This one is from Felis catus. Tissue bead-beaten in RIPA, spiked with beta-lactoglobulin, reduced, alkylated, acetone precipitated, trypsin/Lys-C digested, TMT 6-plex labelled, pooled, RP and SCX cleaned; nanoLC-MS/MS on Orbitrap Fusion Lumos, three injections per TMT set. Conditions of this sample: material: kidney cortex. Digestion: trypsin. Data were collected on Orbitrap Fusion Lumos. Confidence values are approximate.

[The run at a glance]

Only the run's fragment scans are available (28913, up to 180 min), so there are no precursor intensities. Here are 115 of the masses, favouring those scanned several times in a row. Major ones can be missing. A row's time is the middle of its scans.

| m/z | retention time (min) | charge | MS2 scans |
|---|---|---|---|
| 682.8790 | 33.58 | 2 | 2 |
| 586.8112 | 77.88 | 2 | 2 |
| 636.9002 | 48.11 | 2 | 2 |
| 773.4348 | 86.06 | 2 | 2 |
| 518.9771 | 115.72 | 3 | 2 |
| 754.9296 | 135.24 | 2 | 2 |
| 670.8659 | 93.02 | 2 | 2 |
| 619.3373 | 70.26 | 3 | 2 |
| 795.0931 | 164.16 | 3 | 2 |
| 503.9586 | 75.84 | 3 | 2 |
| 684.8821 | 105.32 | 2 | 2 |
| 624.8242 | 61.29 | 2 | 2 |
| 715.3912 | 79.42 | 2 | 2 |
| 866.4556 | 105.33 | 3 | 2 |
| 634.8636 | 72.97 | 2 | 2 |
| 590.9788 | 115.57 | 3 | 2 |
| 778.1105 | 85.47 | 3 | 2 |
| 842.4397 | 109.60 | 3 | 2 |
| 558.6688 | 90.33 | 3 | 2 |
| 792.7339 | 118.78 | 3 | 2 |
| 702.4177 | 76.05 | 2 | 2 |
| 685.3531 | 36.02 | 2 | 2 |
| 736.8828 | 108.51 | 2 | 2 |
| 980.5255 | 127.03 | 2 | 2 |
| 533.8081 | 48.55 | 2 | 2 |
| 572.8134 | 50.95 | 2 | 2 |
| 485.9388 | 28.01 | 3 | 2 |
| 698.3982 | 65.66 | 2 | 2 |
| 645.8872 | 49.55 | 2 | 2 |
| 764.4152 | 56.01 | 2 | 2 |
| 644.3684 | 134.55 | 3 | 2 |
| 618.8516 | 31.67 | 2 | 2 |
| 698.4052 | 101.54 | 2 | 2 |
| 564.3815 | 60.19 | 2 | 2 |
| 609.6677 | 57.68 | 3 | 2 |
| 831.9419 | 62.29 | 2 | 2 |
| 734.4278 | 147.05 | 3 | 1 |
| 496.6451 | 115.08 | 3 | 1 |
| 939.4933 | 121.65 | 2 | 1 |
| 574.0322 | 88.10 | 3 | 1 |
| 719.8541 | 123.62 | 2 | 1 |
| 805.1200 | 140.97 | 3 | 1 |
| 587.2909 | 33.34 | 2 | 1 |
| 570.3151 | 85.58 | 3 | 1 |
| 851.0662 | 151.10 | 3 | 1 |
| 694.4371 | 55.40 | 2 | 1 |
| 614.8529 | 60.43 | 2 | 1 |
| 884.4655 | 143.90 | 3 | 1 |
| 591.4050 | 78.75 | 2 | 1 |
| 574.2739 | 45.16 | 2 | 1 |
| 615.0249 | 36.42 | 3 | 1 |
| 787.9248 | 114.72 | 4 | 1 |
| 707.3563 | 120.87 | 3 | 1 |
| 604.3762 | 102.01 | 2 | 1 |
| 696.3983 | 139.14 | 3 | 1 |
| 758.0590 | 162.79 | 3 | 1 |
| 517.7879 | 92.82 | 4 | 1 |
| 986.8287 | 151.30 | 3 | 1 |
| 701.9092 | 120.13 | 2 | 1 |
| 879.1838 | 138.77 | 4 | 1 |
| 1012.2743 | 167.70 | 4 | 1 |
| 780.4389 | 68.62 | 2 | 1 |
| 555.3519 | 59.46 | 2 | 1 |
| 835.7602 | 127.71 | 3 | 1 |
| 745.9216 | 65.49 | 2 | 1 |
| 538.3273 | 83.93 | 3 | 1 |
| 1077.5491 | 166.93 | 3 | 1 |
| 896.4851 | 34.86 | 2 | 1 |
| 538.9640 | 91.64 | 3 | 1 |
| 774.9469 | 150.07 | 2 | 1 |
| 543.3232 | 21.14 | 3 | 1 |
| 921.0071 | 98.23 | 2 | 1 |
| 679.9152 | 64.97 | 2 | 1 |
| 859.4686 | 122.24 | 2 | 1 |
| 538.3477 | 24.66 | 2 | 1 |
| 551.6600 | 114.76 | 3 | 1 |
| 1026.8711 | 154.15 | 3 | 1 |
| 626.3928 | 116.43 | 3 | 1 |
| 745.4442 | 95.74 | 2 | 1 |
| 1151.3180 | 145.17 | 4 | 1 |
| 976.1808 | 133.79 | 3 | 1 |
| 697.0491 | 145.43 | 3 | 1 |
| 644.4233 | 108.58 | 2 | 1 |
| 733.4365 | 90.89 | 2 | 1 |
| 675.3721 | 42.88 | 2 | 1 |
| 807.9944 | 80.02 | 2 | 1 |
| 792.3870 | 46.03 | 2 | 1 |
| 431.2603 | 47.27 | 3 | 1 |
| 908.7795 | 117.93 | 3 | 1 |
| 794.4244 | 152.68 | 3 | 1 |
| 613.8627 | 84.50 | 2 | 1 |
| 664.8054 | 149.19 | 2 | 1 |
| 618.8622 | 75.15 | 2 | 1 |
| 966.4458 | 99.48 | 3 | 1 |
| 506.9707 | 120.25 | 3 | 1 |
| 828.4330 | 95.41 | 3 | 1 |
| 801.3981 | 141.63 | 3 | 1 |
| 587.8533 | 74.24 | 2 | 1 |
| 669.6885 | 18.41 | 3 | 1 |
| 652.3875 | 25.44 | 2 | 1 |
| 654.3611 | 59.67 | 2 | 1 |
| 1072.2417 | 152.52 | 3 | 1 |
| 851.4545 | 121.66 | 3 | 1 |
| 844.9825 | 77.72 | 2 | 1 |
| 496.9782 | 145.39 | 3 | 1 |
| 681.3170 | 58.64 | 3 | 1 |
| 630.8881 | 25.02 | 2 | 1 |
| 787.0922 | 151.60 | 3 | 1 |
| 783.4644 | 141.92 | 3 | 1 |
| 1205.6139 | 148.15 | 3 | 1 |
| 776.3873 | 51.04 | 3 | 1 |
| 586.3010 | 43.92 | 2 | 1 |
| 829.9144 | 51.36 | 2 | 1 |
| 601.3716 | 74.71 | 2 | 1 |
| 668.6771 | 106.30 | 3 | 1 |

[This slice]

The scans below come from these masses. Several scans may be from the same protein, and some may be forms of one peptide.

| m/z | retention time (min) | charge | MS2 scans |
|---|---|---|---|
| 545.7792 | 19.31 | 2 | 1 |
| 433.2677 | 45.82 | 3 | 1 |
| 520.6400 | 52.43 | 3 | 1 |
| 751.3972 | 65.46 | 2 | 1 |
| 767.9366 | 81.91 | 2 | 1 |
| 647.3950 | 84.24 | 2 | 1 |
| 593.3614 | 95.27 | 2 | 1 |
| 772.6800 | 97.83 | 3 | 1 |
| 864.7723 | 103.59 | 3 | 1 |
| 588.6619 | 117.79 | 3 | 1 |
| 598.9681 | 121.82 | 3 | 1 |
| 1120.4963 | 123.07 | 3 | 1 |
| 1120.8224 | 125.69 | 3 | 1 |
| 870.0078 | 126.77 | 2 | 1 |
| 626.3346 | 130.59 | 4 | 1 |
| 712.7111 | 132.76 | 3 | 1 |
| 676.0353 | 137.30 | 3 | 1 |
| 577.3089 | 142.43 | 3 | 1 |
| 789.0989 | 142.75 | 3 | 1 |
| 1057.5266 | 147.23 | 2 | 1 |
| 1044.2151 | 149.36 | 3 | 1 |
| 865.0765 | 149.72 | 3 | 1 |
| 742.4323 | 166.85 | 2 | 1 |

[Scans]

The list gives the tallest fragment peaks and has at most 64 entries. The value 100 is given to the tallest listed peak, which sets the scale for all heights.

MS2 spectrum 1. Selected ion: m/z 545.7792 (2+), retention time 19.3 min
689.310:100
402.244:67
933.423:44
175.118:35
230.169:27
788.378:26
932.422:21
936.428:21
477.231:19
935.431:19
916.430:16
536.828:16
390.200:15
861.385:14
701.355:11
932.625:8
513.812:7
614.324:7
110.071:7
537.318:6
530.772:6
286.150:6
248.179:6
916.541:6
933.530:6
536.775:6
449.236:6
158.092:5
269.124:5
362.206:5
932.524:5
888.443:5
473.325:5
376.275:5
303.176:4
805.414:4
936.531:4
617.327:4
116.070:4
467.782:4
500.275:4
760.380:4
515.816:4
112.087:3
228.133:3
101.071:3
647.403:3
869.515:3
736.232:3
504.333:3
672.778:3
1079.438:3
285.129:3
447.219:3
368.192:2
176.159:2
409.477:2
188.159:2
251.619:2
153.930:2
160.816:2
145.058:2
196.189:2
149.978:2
Peak annotations:
101.07  Q immonium
112.09  R-NH3 immonium
158.09  y1-NH3
175.12  y1
228.13  int. VQ
230.17  whole tag
286.15  y2-NH3
303.18  y2
362.21  a1
390.20  b1
402.24  y3
449.24  a2
477.23  b2
536.78  p-H2O 2+
614.32  y5
689.31  b4
701.36  y6
760.38  a5
788.38  b5
888.44  a6
916.43  b6
Match: (+229.16)-C(+57.02)SPDVQR
Match confidence: 95%
Protein: Catalase (CAT, A0ABI7Z787)

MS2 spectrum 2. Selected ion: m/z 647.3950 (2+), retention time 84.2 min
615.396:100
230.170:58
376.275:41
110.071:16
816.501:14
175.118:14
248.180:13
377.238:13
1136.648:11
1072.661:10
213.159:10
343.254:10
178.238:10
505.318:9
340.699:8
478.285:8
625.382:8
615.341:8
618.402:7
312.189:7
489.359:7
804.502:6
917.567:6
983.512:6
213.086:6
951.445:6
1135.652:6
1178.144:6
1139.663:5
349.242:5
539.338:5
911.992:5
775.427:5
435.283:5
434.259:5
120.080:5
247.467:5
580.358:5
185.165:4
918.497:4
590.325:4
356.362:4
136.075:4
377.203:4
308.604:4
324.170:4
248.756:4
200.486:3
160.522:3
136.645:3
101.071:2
Peak annotations:
120.08  F immonium
230.17  whole tag
349.24  a1
376.28  y1
377.24  b1
478.29  b2
489.36  y2
618.40  y3
816.50  y5
Match: (+229.16)-FTPTELK(+229.16)
Match confidence: 95%
Protein: Uncharacterized protein (PAPSS1, A0ABI7ZHP6)

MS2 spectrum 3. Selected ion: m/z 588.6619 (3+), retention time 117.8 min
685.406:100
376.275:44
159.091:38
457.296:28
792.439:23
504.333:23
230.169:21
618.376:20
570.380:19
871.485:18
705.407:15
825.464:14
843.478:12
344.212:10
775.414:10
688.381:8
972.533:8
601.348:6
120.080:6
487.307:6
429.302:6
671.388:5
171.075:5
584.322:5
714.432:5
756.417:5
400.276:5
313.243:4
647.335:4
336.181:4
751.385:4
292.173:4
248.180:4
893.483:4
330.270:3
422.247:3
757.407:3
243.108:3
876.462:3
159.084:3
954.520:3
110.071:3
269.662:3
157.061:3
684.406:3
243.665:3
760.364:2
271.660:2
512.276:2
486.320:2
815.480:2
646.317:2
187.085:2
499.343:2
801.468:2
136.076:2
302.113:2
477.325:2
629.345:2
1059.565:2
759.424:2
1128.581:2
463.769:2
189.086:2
Peak annotations:
159.09  W immonium
171.08  int. TS-H2O
189.09  int. TS
230.17  whole tag
243.11  int. NQ
302.11  int. DW
344.21  b1
376.28  y1
429.30  a2
457.30  b2
486.32  y2-H2O
487.31  y2-NH3
504.33  y2
570.38  b3
601.35  y3-NH3
618.38  y3
685.41  b4
688.38  y4-NH3
705.41  y4
775.41  y5-NH3
792.44  y5
871.49  b5
876.46  y6-NH3
893.48  y6
954.52  b6-H2O
972.53  b6
1059.57  b7
1128.58  b8-H2O
Match: (+229.16)-NILDWTSSNQK(+229.16)
Match confidence: 99%
Protein: Alpha-galactosidase (GLA, A0ABI7Y955)

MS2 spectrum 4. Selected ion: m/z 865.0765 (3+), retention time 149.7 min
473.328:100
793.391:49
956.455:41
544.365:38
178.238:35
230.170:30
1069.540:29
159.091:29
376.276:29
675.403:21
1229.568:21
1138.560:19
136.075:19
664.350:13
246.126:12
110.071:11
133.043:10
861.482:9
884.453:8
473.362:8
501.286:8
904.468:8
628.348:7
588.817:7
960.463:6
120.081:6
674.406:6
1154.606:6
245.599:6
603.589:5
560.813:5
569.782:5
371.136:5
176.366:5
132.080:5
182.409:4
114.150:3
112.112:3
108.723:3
Peak annotations:
133.04  C(cam) immonium
136.08  Y immonium
159.09  W immonium
230.17  whole tag
376.28  y1
473.33  y2
501.29  b3
544.37  y3
664.35  b4
675.40  y4
793.39  b5
861.48  y5
956.46  b6
1069.54  b7
1229.57  b8
Match: (+229.16)-DVGYEYLC(+57.02)IDDC(+57.02)WMAPK(+229.16)
Match confidence: 99%
Protein: Alpha-galactosidase (GLA, A0ABI7Y955)

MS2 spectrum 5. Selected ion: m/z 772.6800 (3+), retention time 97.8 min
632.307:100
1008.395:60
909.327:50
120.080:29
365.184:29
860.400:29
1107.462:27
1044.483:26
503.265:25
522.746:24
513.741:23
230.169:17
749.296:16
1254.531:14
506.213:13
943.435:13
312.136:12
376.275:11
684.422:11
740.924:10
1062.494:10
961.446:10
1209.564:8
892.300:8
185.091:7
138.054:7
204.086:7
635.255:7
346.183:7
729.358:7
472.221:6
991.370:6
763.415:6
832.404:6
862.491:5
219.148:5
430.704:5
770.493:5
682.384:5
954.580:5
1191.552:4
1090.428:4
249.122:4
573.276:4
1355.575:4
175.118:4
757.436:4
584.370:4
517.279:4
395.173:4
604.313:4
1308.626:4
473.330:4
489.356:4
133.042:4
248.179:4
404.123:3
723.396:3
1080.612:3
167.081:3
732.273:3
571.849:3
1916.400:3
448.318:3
Peak annotations:
120.08  F immonium
133.04  C(cam) immonium
175.12  y1
230.17  whole tag
249.12  int. TF
346.18  y3
404.12  int. C(+57.02)NE
503.27  b3
506.21  y4
604.31  a4
632.31  b4
635.26  y5
729.36  b5
732.27  y6-NH3
749.30  y6
832.40  a6
860.40  b6
892.30  y7-NH3
909.33  y7
943.44  b7-H2O
961.45  b7
991.37  y8-NH3
1008.40  y8
1044.48  b8-H2O
1062.49  b8
1090.43  y9-NH3
1107.46  y9
1191.55  b9-H2O
1209.56  b9
1254.53  y10
1308.63  b10
1355.58  y11
Match: (+229.16)-SADEPMTTFVVC(+57.02)NEC(+57.02)GNR
Match confidence: 99%
Protein: Transcription elongation factor A1 (TCEA1, A0ABI7Y3J7)

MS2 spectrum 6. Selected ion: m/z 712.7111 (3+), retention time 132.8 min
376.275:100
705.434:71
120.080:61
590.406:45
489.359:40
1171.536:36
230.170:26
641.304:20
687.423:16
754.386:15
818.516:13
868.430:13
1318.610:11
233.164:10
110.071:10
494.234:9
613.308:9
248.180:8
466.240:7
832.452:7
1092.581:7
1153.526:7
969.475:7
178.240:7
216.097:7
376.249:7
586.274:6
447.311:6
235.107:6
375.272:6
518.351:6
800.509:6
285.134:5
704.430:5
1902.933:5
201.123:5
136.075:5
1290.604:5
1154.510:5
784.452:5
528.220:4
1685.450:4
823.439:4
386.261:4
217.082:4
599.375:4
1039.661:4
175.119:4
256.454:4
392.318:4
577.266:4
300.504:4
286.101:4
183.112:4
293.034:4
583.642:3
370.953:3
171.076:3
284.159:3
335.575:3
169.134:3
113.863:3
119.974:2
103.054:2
Peak annotations:
110.07  H immonium
120.08  F immonium
216.10  int. NT
217.08  int. DT
230.17  whole tag
285.13  int. HF
376.28  y1
466.24  a4
489.36  y2
494.23  b4
528.22  int. NEHF
577.27  b10-H2O 2+
586.27  b10 2+
590.41  y3
613.31  a5
641.30  b5
687.42  y4-H2O
705.43  y4
754.39  b6
800.51  y5-H2O
818.52  y5
868.43  b7
969.48  b8
1153.53  b10-H2O
1154.51  b10-NH3
1171.54  b10
1290.60  a11
1318.61  b11
Match: LNEHFLNTSDFLDTIK(+229.16)
Match confidence: 99%
Protein: Isocitrate dehydrogenase [NADP] (IDH2, A0ABI7YM89)

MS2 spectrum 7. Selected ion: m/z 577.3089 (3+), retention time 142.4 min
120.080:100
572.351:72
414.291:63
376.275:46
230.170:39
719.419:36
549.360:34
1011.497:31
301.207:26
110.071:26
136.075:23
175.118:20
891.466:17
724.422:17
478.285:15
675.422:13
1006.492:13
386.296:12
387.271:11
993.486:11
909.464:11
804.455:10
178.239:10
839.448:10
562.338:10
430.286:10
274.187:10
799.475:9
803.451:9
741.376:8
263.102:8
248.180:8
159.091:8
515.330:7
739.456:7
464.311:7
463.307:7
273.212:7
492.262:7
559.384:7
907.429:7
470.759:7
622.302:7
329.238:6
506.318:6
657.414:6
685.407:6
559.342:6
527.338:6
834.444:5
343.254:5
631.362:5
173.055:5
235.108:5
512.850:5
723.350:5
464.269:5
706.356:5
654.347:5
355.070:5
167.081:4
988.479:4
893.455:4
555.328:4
Peak annotations:
120.08  F immonium
136.08  Y immonium
173.06  int. DG
175.12  y1
230.17  whole tag
235.11  int. FD-CO
263.10  int. FD
273.21  a1
274.19  y2
301.21  b1
386.30  a2
387.27  y3
414.29  b2
515.33  y4
549.36  a3
555.33  y5-NH3
559.34  b3-H2O
572.35  y5
706.36  y12-H2O 2+
719.42  y6
724.42  b4
834.44  y7
839.45  b5
891.47  y8
988.48  y9-H2O
993.49  b7-H2O
1006.49  y9
1011.50  b7
Match: (+229.16)-AIYFDGDFGQIVR
Match confidence: 99%
Protein: Elongation factor G, mitochondrial (GFM1, A0ABI7WXX5)

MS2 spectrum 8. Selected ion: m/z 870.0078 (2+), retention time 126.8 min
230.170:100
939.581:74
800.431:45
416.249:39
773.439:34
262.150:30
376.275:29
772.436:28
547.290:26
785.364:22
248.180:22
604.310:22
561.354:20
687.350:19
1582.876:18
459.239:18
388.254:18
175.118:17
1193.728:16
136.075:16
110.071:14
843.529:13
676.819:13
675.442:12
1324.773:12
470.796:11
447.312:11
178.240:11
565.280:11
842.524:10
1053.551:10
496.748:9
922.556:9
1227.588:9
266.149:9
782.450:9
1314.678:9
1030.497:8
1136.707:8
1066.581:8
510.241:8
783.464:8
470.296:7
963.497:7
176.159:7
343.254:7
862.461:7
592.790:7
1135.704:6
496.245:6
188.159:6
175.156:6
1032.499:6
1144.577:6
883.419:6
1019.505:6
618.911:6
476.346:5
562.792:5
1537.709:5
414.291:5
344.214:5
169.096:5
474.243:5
Peak annotations:
230.17  whole tag
266.15  int. PPA
376.28  y1
388.25  a1
416.25  b1
447.31  y2
470.30  y7 2+
547.29  b2
561.35  y3
604.31  b3
772.44  a5
800.43  b5
842.52  y6
922.56  y7-NH3
939.58  y7
1135.70  y9
1136.71  y9 13C
Match: (+229.16)-WMGPVPPAINAK(+229.16)
Match confidence: 99%
Protein: Glutathione S-transferase kappa (GSTK1, A0ABI7Y9Q5)

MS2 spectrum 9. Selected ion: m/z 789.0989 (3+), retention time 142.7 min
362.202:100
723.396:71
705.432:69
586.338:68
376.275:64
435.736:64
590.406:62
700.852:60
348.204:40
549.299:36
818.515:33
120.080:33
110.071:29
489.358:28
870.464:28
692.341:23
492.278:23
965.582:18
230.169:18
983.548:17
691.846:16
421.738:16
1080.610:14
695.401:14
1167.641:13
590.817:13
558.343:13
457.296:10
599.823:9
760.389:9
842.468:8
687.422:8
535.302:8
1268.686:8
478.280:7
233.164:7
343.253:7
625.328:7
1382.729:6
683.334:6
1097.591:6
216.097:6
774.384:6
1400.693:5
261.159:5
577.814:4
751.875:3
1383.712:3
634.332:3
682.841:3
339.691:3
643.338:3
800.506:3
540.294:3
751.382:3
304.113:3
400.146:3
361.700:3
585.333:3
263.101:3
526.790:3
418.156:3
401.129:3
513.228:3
Against scan 6, the neutral mass is about 229.16 Da heavier. Recurring here: scan 6's y1, y2, y3, y4 and y5. Moved by the same mass: scan 6's b4 to 723.40, b5 to 870.46, b6 to 983.55, b7 to 1097.59, b10 to 1400.69.
Peak annotations:
110.07  H immonium
120.08  F immonium
216.10  int. NT
230.17  whole tag
233.16  int. FL-CO
261.16  int. FL
263.10  int. DF
304.11  int. TSD
343.25  b1
362.20  b4 2+
376.28  y1
418.16  int. NTSD
435.74  b5 2+
457.30  b2
489.36  y2
492.28  b6 2+
540.29  b7-H2O 2+
549.30  b7 2+
558.34  a3
586.34  b3
590.41  y3
590.82  b8-H2O 2+
599.82  b8 2+
634.33  b9-H2O 2+
643.34  b9 2+
687.42  y4-H2O
691.85  b10-H2O 2+
692.34  b10-NH3 2+
695.40  a4
700.85  b10 2+
705.43  y4
723.40  b4
774.38  b11 2+
800.51  y5-H2O
818.52  y5
842.47  a5
870.46  b5
965.58  y6
983.55  b6
1080.61  y7
1097.59  b7
1167.64  y8
1268.69  y9
1382.73  y10
1400.69  b10
Match: (+229.16)-LNEHFLNTSDFLDTIK(+229.16)
Match confidence: 99%
Protein: Isocitrate dehydrogenase [NADP] (IDH2, A0ABI7YM89)

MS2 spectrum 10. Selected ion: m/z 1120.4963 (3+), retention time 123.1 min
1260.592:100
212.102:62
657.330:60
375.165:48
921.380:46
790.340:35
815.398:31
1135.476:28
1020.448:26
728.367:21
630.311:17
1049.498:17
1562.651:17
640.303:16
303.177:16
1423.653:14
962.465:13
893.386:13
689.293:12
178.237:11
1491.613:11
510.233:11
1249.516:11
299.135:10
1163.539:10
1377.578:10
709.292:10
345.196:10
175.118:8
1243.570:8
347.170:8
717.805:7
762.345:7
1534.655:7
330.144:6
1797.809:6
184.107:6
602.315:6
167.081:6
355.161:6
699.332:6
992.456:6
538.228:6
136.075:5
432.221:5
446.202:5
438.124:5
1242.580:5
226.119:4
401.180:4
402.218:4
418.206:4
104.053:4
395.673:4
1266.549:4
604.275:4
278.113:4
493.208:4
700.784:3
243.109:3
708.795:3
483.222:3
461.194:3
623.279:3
Peak annotations:
104.05  M immonium
136.08  Y immonium
175.12  y1
184.11  int. PN-CO
212.10  int. PN
226.12  int. PQ
243.11  int. NQ
278.11  int. NY
299.14  int. PNS
303.18  y2
345.20  b1
355.16  int. PQE
375.17  int. PNY
402.22  b2
432.22  y3
446.20  int. APNY
483.22  int. PQEQ
538.23  int. PNYY
602.32  a4
604.28  int. PNSFSA
630.31  b4
640.30  y5-NH3
657.33  y5
728.37  y6
762.35  a5
790.34  b5
815.40  y7
893.39  a6
921.38  b6
962.47  y8
992.46  a7
1020.45  b7
1049.50  y9
1135.48  b8
1163.54  y10
1242.58  y11-H2O
1243.57  y11-NH3
1249.52  b9
1260.59  y11
1377.58  b10
1423.65  y12
1491.61  b12
1534.66  a13
1562.65  b13
1797.81  y15
Match: (+229.16)-DGPMC(+57.02)MVDNQGGAPNYYPNSFSAPQEQR
Match confidence: 99%
Protein: Catalase (CAT, A0ABI7Z787)

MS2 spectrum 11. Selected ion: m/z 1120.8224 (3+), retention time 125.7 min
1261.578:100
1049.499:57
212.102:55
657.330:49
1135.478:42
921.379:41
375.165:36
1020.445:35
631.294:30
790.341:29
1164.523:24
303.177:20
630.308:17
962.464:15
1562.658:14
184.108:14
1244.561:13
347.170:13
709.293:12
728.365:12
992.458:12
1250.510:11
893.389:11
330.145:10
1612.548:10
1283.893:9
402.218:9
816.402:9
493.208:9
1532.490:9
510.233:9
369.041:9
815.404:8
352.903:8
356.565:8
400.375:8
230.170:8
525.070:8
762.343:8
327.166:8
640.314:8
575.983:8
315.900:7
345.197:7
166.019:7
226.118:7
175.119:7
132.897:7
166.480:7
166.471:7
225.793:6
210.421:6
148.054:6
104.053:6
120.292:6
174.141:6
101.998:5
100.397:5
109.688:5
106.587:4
Against scan 10, this peptide measures about 0.98 Da heavier. Shared peaks include scan 10's b13, y1, y2, y5, y6, y7, y8 and y9. Shifted by that mass: that scan's y10 to 1164.52, y11 to 1261.58.
Peak annotations:
104.05  M immonium
175.12  y1
184.11  int. PN-CO
212.10  int. PN
226.12  int. PQ
230.17  whole tag
303.18  y2
345.20  b1
375.17  int. PNY
402.22  b2
630.31  b4
631.29  y11 2+
657.33  y5
728.37  y6
762.34  a5
790.34  b5
815.40  y7
893.39  a6
921.38  b6
962.46  y8
992.46  a7
1020.45  b7
1049.50  y9
1135.48  b8
1164.52  y10
1244.56  y11-NH3
1261.58  y11
1562.66  b13
Match: (+229.16)-DGPMC(+57.02)MVDNQGGAPNYYPN(+0.98)SFSAPQEQR
Match confidence: 99%
Protein: Catalase (CAT, A0ABI7Z787)

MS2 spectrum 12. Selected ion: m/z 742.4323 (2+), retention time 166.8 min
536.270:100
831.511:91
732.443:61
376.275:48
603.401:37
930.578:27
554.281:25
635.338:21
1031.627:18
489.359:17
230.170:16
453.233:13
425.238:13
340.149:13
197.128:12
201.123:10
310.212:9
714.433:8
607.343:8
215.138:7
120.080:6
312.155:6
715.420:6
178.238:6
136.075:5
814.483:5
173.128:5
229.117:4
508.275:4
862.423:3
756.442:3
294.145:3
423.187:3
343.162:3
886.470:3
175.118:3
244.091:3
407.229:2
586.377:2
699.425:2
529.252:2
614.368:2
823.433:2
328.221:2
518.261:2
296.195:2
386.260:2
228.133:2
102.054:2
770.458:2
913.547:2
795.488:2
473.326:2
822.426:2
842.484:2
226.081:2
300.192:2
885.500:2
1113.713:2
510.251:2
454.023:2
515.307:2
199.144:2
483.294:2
Peak annotations: nothing assigned
Match: no peptide assigned

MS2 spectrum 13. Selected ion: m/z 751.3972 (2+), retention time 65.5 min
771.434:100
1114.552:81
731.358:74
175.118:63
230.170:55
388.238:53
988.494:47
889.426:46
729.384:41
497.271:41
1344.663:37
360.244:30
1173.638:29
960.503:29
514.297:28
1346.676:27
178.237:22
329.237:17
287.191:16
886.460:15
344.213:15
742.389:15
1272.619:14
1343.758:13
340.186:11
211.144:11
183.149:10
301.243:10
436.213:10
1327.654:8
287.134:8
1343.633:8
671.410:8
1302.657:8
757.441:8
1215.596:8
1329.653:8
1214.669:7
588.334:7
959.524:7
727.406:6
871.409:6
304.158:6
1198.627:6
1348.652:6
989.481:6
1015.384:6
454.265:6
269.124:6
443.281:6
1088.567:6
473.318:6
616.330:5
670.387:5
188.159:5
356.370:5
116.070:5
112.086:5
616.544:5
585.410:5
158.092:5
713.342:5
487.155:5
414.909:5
Peak annotations:
112.09  R-NH3 immonium
158.09  y1-NH3
175.12  y1
183.15  int. PL-CO
211.14  int. PL
230.17  whole tag
287.13  y2-NH3
287.19  b1
304.16  y2
340.19  int. PLE
360.24  a2
388.24  b2
497.27  y4-NH3
514.30  y4
588.33  a4
616.33  b4
670.39  y6
713.34  b5-H2O
731.36  b5
742.39  p-H2O 2+
771.43  y7
871.41  b7-H2O
886.46  y8
889.43  b7
960.50  a8
988.49  b8
1114.55  y10
1198.63  b10
1215.60  y11
Match: (+229.16)-GTPMDTGVPLER
Match confidence: 99%
Protein: pyruvate carboxylase (PC, A0ABI8ASF2)

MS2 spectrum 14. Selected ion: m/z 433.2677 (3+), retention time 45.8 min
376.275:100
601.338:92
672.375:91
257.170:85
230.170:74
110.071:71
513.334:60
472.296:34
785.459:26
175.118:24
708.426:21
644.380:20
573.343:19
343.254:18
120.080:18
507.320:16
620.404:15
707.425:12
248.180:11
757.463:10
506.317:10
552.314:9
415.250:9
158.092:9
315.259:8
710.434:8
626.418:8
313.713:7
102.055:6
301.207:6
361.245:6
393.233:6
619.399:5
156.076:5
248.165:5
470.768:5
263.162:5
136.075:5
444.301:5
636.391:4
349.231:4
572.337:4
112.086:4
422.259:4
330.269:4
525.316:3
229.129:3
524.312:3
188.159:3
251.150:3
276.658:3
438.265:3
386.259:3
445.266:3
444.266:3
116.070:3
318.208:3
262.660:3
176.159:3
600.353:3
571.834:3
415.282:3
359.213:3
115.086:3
Peak annotations:
102.06  E immonium
110.07  H immonium
230.17  whole tag
251.15  int. LH
257.17  y2 2+
313.71  y3 2+
315.26  a1
343.25  b1
349.23  y4 2+
376.28  y1
444.30  a2
472.30  b2
513.33  y2
573.34  a3
601.34  b3
626.42  y3
644.38  a4
672.38  b4
757.46  a5
785.46  b5
Match: (+229.16)-LEEALHK(+229.16)
Match confidence: 85%
Other contenders: (+229.16)-IEEAIHK(+229.16) (prob. 10%)
Protein: Sorting nexin 18 (SNX18, A0ABI7XP75)

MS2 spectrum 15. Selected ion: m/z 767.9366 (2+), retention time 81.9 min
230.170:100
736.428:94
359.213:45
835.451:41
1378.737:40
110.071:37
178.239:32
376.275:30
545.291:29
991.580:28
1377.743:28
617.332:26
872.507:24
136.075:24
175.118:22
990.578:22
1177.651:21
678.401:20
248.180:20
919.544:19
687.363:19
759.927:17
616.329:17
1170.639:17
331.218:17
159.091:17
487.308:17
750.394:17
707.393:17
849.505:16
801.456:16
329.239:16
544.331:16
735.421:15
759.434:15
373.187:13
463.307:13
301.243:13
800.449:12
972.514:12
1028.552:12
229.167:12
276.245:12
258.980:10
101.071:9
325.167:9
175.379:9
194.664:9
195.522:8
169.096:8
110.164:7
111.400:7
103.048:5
Peak annotations:
159.09  W immonium
230.17  whole tag
331.22  a1
359.21  b1
376.28  y1
463.31  y2
545.29  b2
616.33  b3
678.40  y4
687.36  b4
735.42  y5
800.45  b5
919.54  y7
990.58  y8
Match: (+229.16)-EWAALGNTSK(+229.16)
Match confidence: 99%
Protein: Acyl-CoA binding domain containing 3 (ACBD3, A0ABI7WT68)

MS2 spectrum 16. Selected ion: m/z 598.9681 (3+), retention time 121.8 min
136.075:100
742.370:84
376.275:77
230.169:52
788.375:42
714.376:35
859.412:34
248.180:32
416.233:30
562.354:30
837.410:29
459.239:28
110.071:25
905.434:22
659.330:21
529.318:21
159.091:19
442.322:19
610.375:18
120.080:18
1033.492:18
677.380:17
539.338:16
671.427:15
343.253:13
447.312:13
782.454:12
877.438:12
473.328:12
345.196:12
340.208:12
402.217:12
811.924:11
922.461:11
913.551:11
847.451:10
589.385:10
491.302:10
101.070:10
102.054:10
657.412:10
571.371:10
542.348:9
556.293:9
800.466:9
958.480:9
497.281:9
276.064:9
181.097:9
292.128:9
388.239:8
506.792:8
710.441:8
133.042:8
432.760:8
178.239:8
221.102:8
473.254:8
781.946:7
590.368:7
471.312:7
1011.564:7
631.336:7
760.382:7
Peak annotations:
102.05  E immonium
133.04  C(cam) immonium
159.09  W immonium
230.17  whole tag
376.28  y1
388.24  a2
416.23  b2
473.25  b3
562.35  y2
631.34  a4
659.33  b4
677.38  y3
760.38  a5
788.38  b5
837.41  y4
859.41  b6
958.48  b7
Match: (+229.16)-EGGWEAVC(+57.02)DWK(+229.16)
Match confidence: 99%
Protein: ATP binding cassette subfamily D member 1 (ABCD1, A0ABI7VXG5)

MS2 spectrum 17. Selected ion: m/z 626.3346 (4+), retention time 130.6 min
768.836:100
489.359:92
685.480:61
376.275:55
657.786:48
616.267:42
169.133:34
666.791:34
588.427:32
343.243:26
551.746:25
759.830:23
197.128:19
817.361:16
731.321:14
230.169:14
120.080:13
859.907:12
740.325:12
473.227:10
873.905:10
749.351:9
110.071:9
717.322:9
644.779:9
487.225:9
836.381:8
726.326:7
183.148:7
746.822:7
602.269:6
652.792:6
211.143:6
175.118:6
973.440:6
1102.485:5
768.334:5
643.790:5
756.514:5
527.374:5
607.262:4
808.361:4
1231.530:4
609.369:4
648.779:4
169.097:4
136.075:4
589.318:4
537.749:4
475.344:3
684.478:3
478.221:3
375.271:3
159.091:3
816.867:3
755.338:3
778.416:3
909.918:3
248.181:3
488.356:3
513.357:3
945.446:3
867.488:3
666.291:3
Peak annotations:
110.07  H immonium
120.08  F immonium
169.10  int. AP
169.13  int. PV-CO
183.15  int. PL-CO
197.13  int. PV
211.14  int. PL
230.17  whole tag
343.24  y4 2+
376.28  y1
478.22  b6-H2O 2+
487.23  b6 2+
489.36  y2
551.75  b7 2+
588.43  y3
589.32  b3
607.26  b8-H2O 2+
616.27  b8 2+
657.79  b9-H2O 2+
666.79  b9 2+
685.48  y4
731.32  b10-H2O 2+
740.33  b10 2+
749.35  b4
756.51  y5
759.83  b11-H2O 2+
768.84  b11 2+
808.36  b12-H2O 2+
817.36  b12 2+
836.38  b5
873.91  b13 2+
945.45  a6
973.44  b6
1102.49  b7
1231.53  b8
Match: (+229.16)-DMLC(+57.02)SHEETFGPLAPVIK(+229.16)
Match confidence: 99%
Protein: Succinate-semialdehyde dehydrogenase (ALDH5A1, A0ABI7ZDB1)

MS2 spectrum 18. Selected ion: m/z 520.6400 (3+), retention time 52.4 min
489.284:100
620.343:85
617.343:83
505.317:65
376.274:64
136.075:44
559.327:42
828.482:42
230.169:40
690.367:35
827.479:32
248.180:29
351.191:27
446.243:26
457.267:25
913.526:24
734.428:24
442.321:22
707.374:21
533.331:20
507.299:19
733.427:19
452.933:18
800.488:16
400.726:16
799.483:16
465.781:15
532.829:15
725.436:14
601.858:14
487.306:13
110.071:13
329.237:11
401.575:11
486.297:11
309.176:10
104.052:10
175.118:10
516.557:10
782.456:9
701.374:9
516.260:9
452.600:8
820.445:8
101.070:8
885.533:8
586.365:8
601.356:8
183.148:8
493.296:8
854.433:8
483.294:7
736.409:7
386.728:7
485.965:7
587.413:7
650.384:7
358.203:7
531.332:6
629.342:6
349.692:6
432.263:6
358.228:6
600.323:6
Peak annotations:
101.07  Q immonium
230.17  whole tag
376.27  y1
432.26  b2
487.31  y2-H2O
505.32  y2
600.32  b4-NH3
617.34  b4
620.34  y3
733.43  y4
799.48  a6
800.49  a6 13C
827.48  b6
Match: (+229.16)-TTQGPLIDEK(+229.16)
Match confidence: 98%
Protein: Succinate-semialdehyde dehydrogenase (ALDH5A1, A0ABI7ZDB1)

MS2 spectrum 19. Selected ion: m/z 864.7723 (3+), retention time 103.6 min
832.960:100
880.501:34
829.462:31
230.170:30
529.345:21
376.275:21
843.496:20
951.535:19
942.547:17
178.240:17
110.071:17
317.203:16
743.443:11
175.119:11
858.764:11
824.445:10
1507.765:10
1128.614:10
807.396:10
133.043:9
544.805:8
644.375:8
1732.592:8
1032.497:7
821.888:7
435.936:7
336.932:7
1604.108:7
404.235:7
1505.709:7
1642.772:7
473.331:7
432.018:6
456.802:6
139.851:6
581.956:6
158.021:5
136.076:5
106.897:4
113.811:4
Peak annotations:
110.07  H immonium
133.04  C(cam) immonium
175.12  y1
230.17  whole tag
317.20  b1
529.35  y4
544.81  y9 2+
644.38  y5
743.44  y6
829.46  b6
858.76  p-H2O 3+
880.50  y7
942.55  b7
951.54  y8
1032.50  b17 2+
1128.61  b9
Match: (+229.16)-SLLNGDIGEC(+57.02)TDHAHVDLQLR
Match confidence: 99%
Protein: Cystatin kininogen-type domain-containing protein (KNG1, A0ABI7ZEX4)

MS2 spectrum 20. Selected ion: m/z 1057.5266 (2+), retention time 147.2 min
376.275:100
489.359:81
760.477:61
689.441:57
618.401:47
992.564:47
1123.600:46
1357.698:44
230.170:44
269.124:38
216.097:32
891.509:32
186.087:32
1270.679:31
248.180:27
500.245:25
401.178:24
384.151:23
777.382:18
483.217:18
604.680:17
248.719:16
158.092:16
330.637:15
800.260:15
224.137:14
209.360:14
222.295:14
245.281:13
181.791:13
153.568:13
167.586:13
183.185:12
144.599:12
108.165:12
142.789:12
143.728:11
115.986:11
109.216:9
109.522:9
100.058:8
Peak annotations:
158.09  a2
186.09  b2
216.10  int. TN
230.17  whole tag
269.12  b3-H2O
376.28  y1
384.15  b4-NH3
401.18  b4
483.22  b5-NH3
489.36  y2
500.25  b5
618.40  y3
689.44  y4
760.48  y5
891.51  y6
992.56  y7
1123.60  y8
1270.68  y9
1357.70  y10
Match: NATNVEQSFMTMAAEIK(+229.16)
Match confidence: 99%
Protein: small monomeric GTPase (RAB1A, A0ABI7ZMN3)

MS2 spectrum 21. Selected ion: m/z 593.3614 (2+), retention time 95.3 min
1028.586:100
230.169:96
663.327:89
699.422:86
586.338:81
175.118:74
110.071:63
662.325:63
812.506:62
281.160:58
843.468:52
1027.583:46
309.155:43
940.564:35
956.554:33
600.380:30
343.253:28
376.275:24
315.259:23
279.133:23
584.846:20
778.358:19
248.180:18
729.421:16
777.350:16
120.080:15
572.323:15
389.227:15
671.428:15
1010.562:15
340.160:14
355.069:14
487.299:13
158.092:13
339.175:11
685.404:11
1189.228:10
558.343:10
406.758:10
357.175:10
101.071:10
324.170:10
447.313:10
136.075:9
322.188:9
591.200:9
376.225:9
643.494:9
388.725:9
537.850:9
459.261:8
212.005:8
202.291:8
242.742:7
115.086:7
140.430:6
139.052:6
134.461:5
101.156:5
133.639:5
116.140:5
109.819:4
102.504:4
Peak annotations:
101.07  Q immonium
158.09  y1-NH3
175.12  y1
230.17  whole tag
315.26  a1
343.25  b1
357.18  int. NEI
487.30  y4
558.34  a3
584.85  p-NH3 2+
586.34  b3
600.38  y5
671.43  a4
699.42  b4
729.42  y6
812.51  b5
843.47  y7
940.56  b6
Match: (+229.16)-LNEILQAR
Match confidence: 99%
Protein: Eukaryotic translation initiation factor 3 subunit C (LOC101090225, A0ABI7ZZD1)

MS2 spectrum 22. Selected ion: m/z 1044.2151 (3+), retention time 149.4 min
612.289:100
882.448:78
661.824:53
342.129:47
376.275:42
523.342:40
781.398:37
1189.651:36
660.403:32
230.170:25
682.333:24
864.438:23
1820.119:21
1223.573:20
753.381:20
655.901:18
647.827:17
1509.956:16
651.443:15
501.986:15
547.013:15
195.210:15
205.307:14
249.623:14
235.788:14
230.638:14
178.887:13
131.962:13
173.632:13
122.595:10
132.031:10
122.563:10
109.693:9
Peak annotations:
230.17  whole tag
342.13  int. PED
376.28  y1
523.34  y2
612.29  b9 2+
660.40  y3
661.82  b10 2+
682.33  b4
781.40  b5
864.44  b6-H2O
882.45  b6
1189.65  y8
1223.57  b9
Match: (+229.16)-HGEEVTPEDVLSAAIYPDVFAHFK(+229.16) at M+1
Match confidence: 90%
Protein: pyruvate carboxylase (PC, A0ABI8ASF2)

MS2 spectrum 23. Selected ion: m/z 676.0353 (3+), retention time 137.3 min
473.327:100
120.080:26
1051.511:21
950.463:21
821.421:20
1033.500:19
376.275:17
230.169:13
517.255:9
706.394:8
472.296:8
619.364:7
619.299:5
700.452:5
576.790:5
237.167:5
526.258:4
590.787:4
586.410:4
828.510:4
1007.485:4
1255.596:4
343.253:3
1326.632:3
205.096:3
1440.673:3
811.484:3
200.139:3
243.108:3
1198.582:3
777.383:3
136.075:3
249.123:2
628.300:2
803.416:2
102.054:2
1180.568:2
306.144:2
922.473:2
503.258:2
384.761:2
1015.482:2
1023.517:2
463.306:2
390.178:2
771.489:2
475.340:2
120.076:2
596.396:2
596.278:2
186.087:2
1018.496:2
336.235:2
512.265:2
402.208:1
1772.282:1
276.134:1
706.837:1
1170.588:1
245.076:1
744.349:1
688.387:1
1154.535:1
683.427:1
Peak annotations:
102.05  E immonium
120.08  F immonium
186.09  int. AN
205.10  int. FG
230.17  whole tag
237.17  y2 2+
243.11  int. GAN
245.08  int. DE
249.12  int. TF
276.13  int. FGA
306.14  int. TFG
343.25  b1
376.28  y1
390.18  int. FGAN
472.30  b2
473.33  y2
586.41  y3
619.36  b3
683.43  y4-NH3
688.39  b4-H2O
700.45  y4
706.39  b4
771.49  y5
803.42  b5-H2O
811.48  y6-NH3
821.42  b5
828.51  y6
922.47  a6
950.46  b6
1023.52  a7
1033.50  b7-H2O
1051.51  b7
1170.59  a8
1180.57  b8-H2O
1198.58  b8
1255.60  b9
1326.63  b10
1440.67  b11
Match: (+229.16)-LEFSDETFGANIPK(+229.16)
Match confidence: 99%
Protein: Elongation factor G, mitochondrial (GFM1, A0ABI7WXX5)

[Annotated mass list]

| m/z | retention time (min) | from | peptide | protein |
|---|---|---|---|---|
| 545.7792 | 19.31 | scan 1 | (+229.16)-C(+57.02)SPDVQR | CAT |
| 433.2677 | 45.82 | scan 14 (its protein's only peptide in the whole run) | (+229.16)-LEEALHK(+229.16) | SNX18 (rests on one peptide) |
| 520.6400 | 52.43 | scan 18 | (+229.16)-TTQGPLIDEK(+229.16) | ALDH5A1 |
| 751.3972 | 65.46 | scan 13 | (+229.16)-GTPMDTGVPLER | pyruvate carboxylase (A0ABI8ASF2) |
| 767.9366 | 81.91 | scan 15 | (+229.16)-EWAALGNTSK(+229.16) | ACBD3 |
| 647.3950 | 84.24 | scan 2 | (+229.16)-FTPTELK(+229.16) | PAPSS1 |
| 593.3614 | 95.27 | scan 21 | (+229.16)-LNEILQAR | Eukaryotic translation initiation factor 3 subunit C (A0ABI7ZZD1) |
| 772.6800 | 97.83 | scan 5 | (+229.16)-SADEPMTTFVVC(+57.02)NEC(+57.02)GNR | TCEA1 |
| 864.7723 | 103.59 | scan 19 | (+229.16)-SLLNGDIGEC(+57.02)TDHAHVDLQLR | KNG1 |
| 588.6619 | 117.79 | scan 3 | (+229.16)-NILDWTSSNQK(+229.16) | GLA |
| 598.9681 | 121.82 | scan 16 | (+229.16)-EGGWEAVC(+57.02)DWK(+229.16) | ABCD1 |
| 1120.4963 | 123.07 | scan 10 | (+229.16)-DGPMC(+57.02)MVDNQGGAPNYYPNSFSAPQEQR | CAT |
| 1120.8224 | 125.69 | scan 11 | (+229.16)-DGPMC(+57.02)MVDNQGGAPNYYPN(+0.98)SFSAPQEQR | CAT |
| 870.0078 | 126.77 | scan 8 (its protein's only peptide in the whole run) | (+229.16)-WMGPVPPAINAK(+229.16) | GSTK1 (rests on one peptide) |
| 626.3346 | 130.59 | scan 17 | (+229.16)-DMLC(+57.02)SHEETFGPLAPVIK(+229.16) | ALDH5A1 |
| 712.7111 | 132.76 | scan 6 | LNEHFLNTSDFLDTIK(+229.16) | IDH2 |
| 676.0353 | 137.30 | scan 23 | (+229.16)-LEFSDETFGANIPK(+229.16) | GFM1 |
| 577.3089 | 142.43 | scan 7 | (+229.16)-AIYFDGDFGQIVR | GFM1 |
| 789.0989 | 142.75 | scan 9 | (+229.16)-LNEHFLNTSDFLDTIK(+229.16) | IDH2 |
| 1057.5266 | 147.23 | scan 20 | NATNVEQSFMTMAAEIK(+229.16) | RAB1A |
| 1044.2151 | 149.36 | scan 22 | (+229.16)-HGEEVTPEDVLSAAIYPDVFAHFK(+229.16) at M+1 | pyruvate carboxylase (A0ABI8ASF2) |
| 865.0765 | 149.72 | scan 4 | (+229.16)-DVGYEYLC(+57.02)IDDC(+57.02)WMAPK(+229.16) | GLA |
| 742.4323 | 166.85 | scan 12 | unlabelled | - |

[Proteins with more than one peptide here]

- Scans 1, 10 and 11: 2 peptides of Catalase (CAT, A0ABI7Z787). These scans cover residues 439-466 and 475-481 of its 577 residues.
- Scans 3 and 4: 2 peptides of Alpha-galactosidase (GLA, A0ABI7Y955). These scans cover residues 88-104 and 246-256 of its 425 residues.
- Scans 7 and 23: 2 peptides of Elongation factor G, mitochondrial (GFM1, A0ABI7WXX5). These scans cover residues 225-237 and 570-583 of its 754 residues.
- Scans 13 and 22: 2 peptides of pyruvate carboxylase (PC, A0ABI8ASF2). These scans cover residues 884-895 and 1063-1086 of its 1243 residues.
- Scans 17 and 18: 2 peptides of Succinate-semialdehyde dehydrogenase (ALDH5A1, A0ABI7ZDB1). These scans cover residues 366-375 and 419-436 of its 523 residues.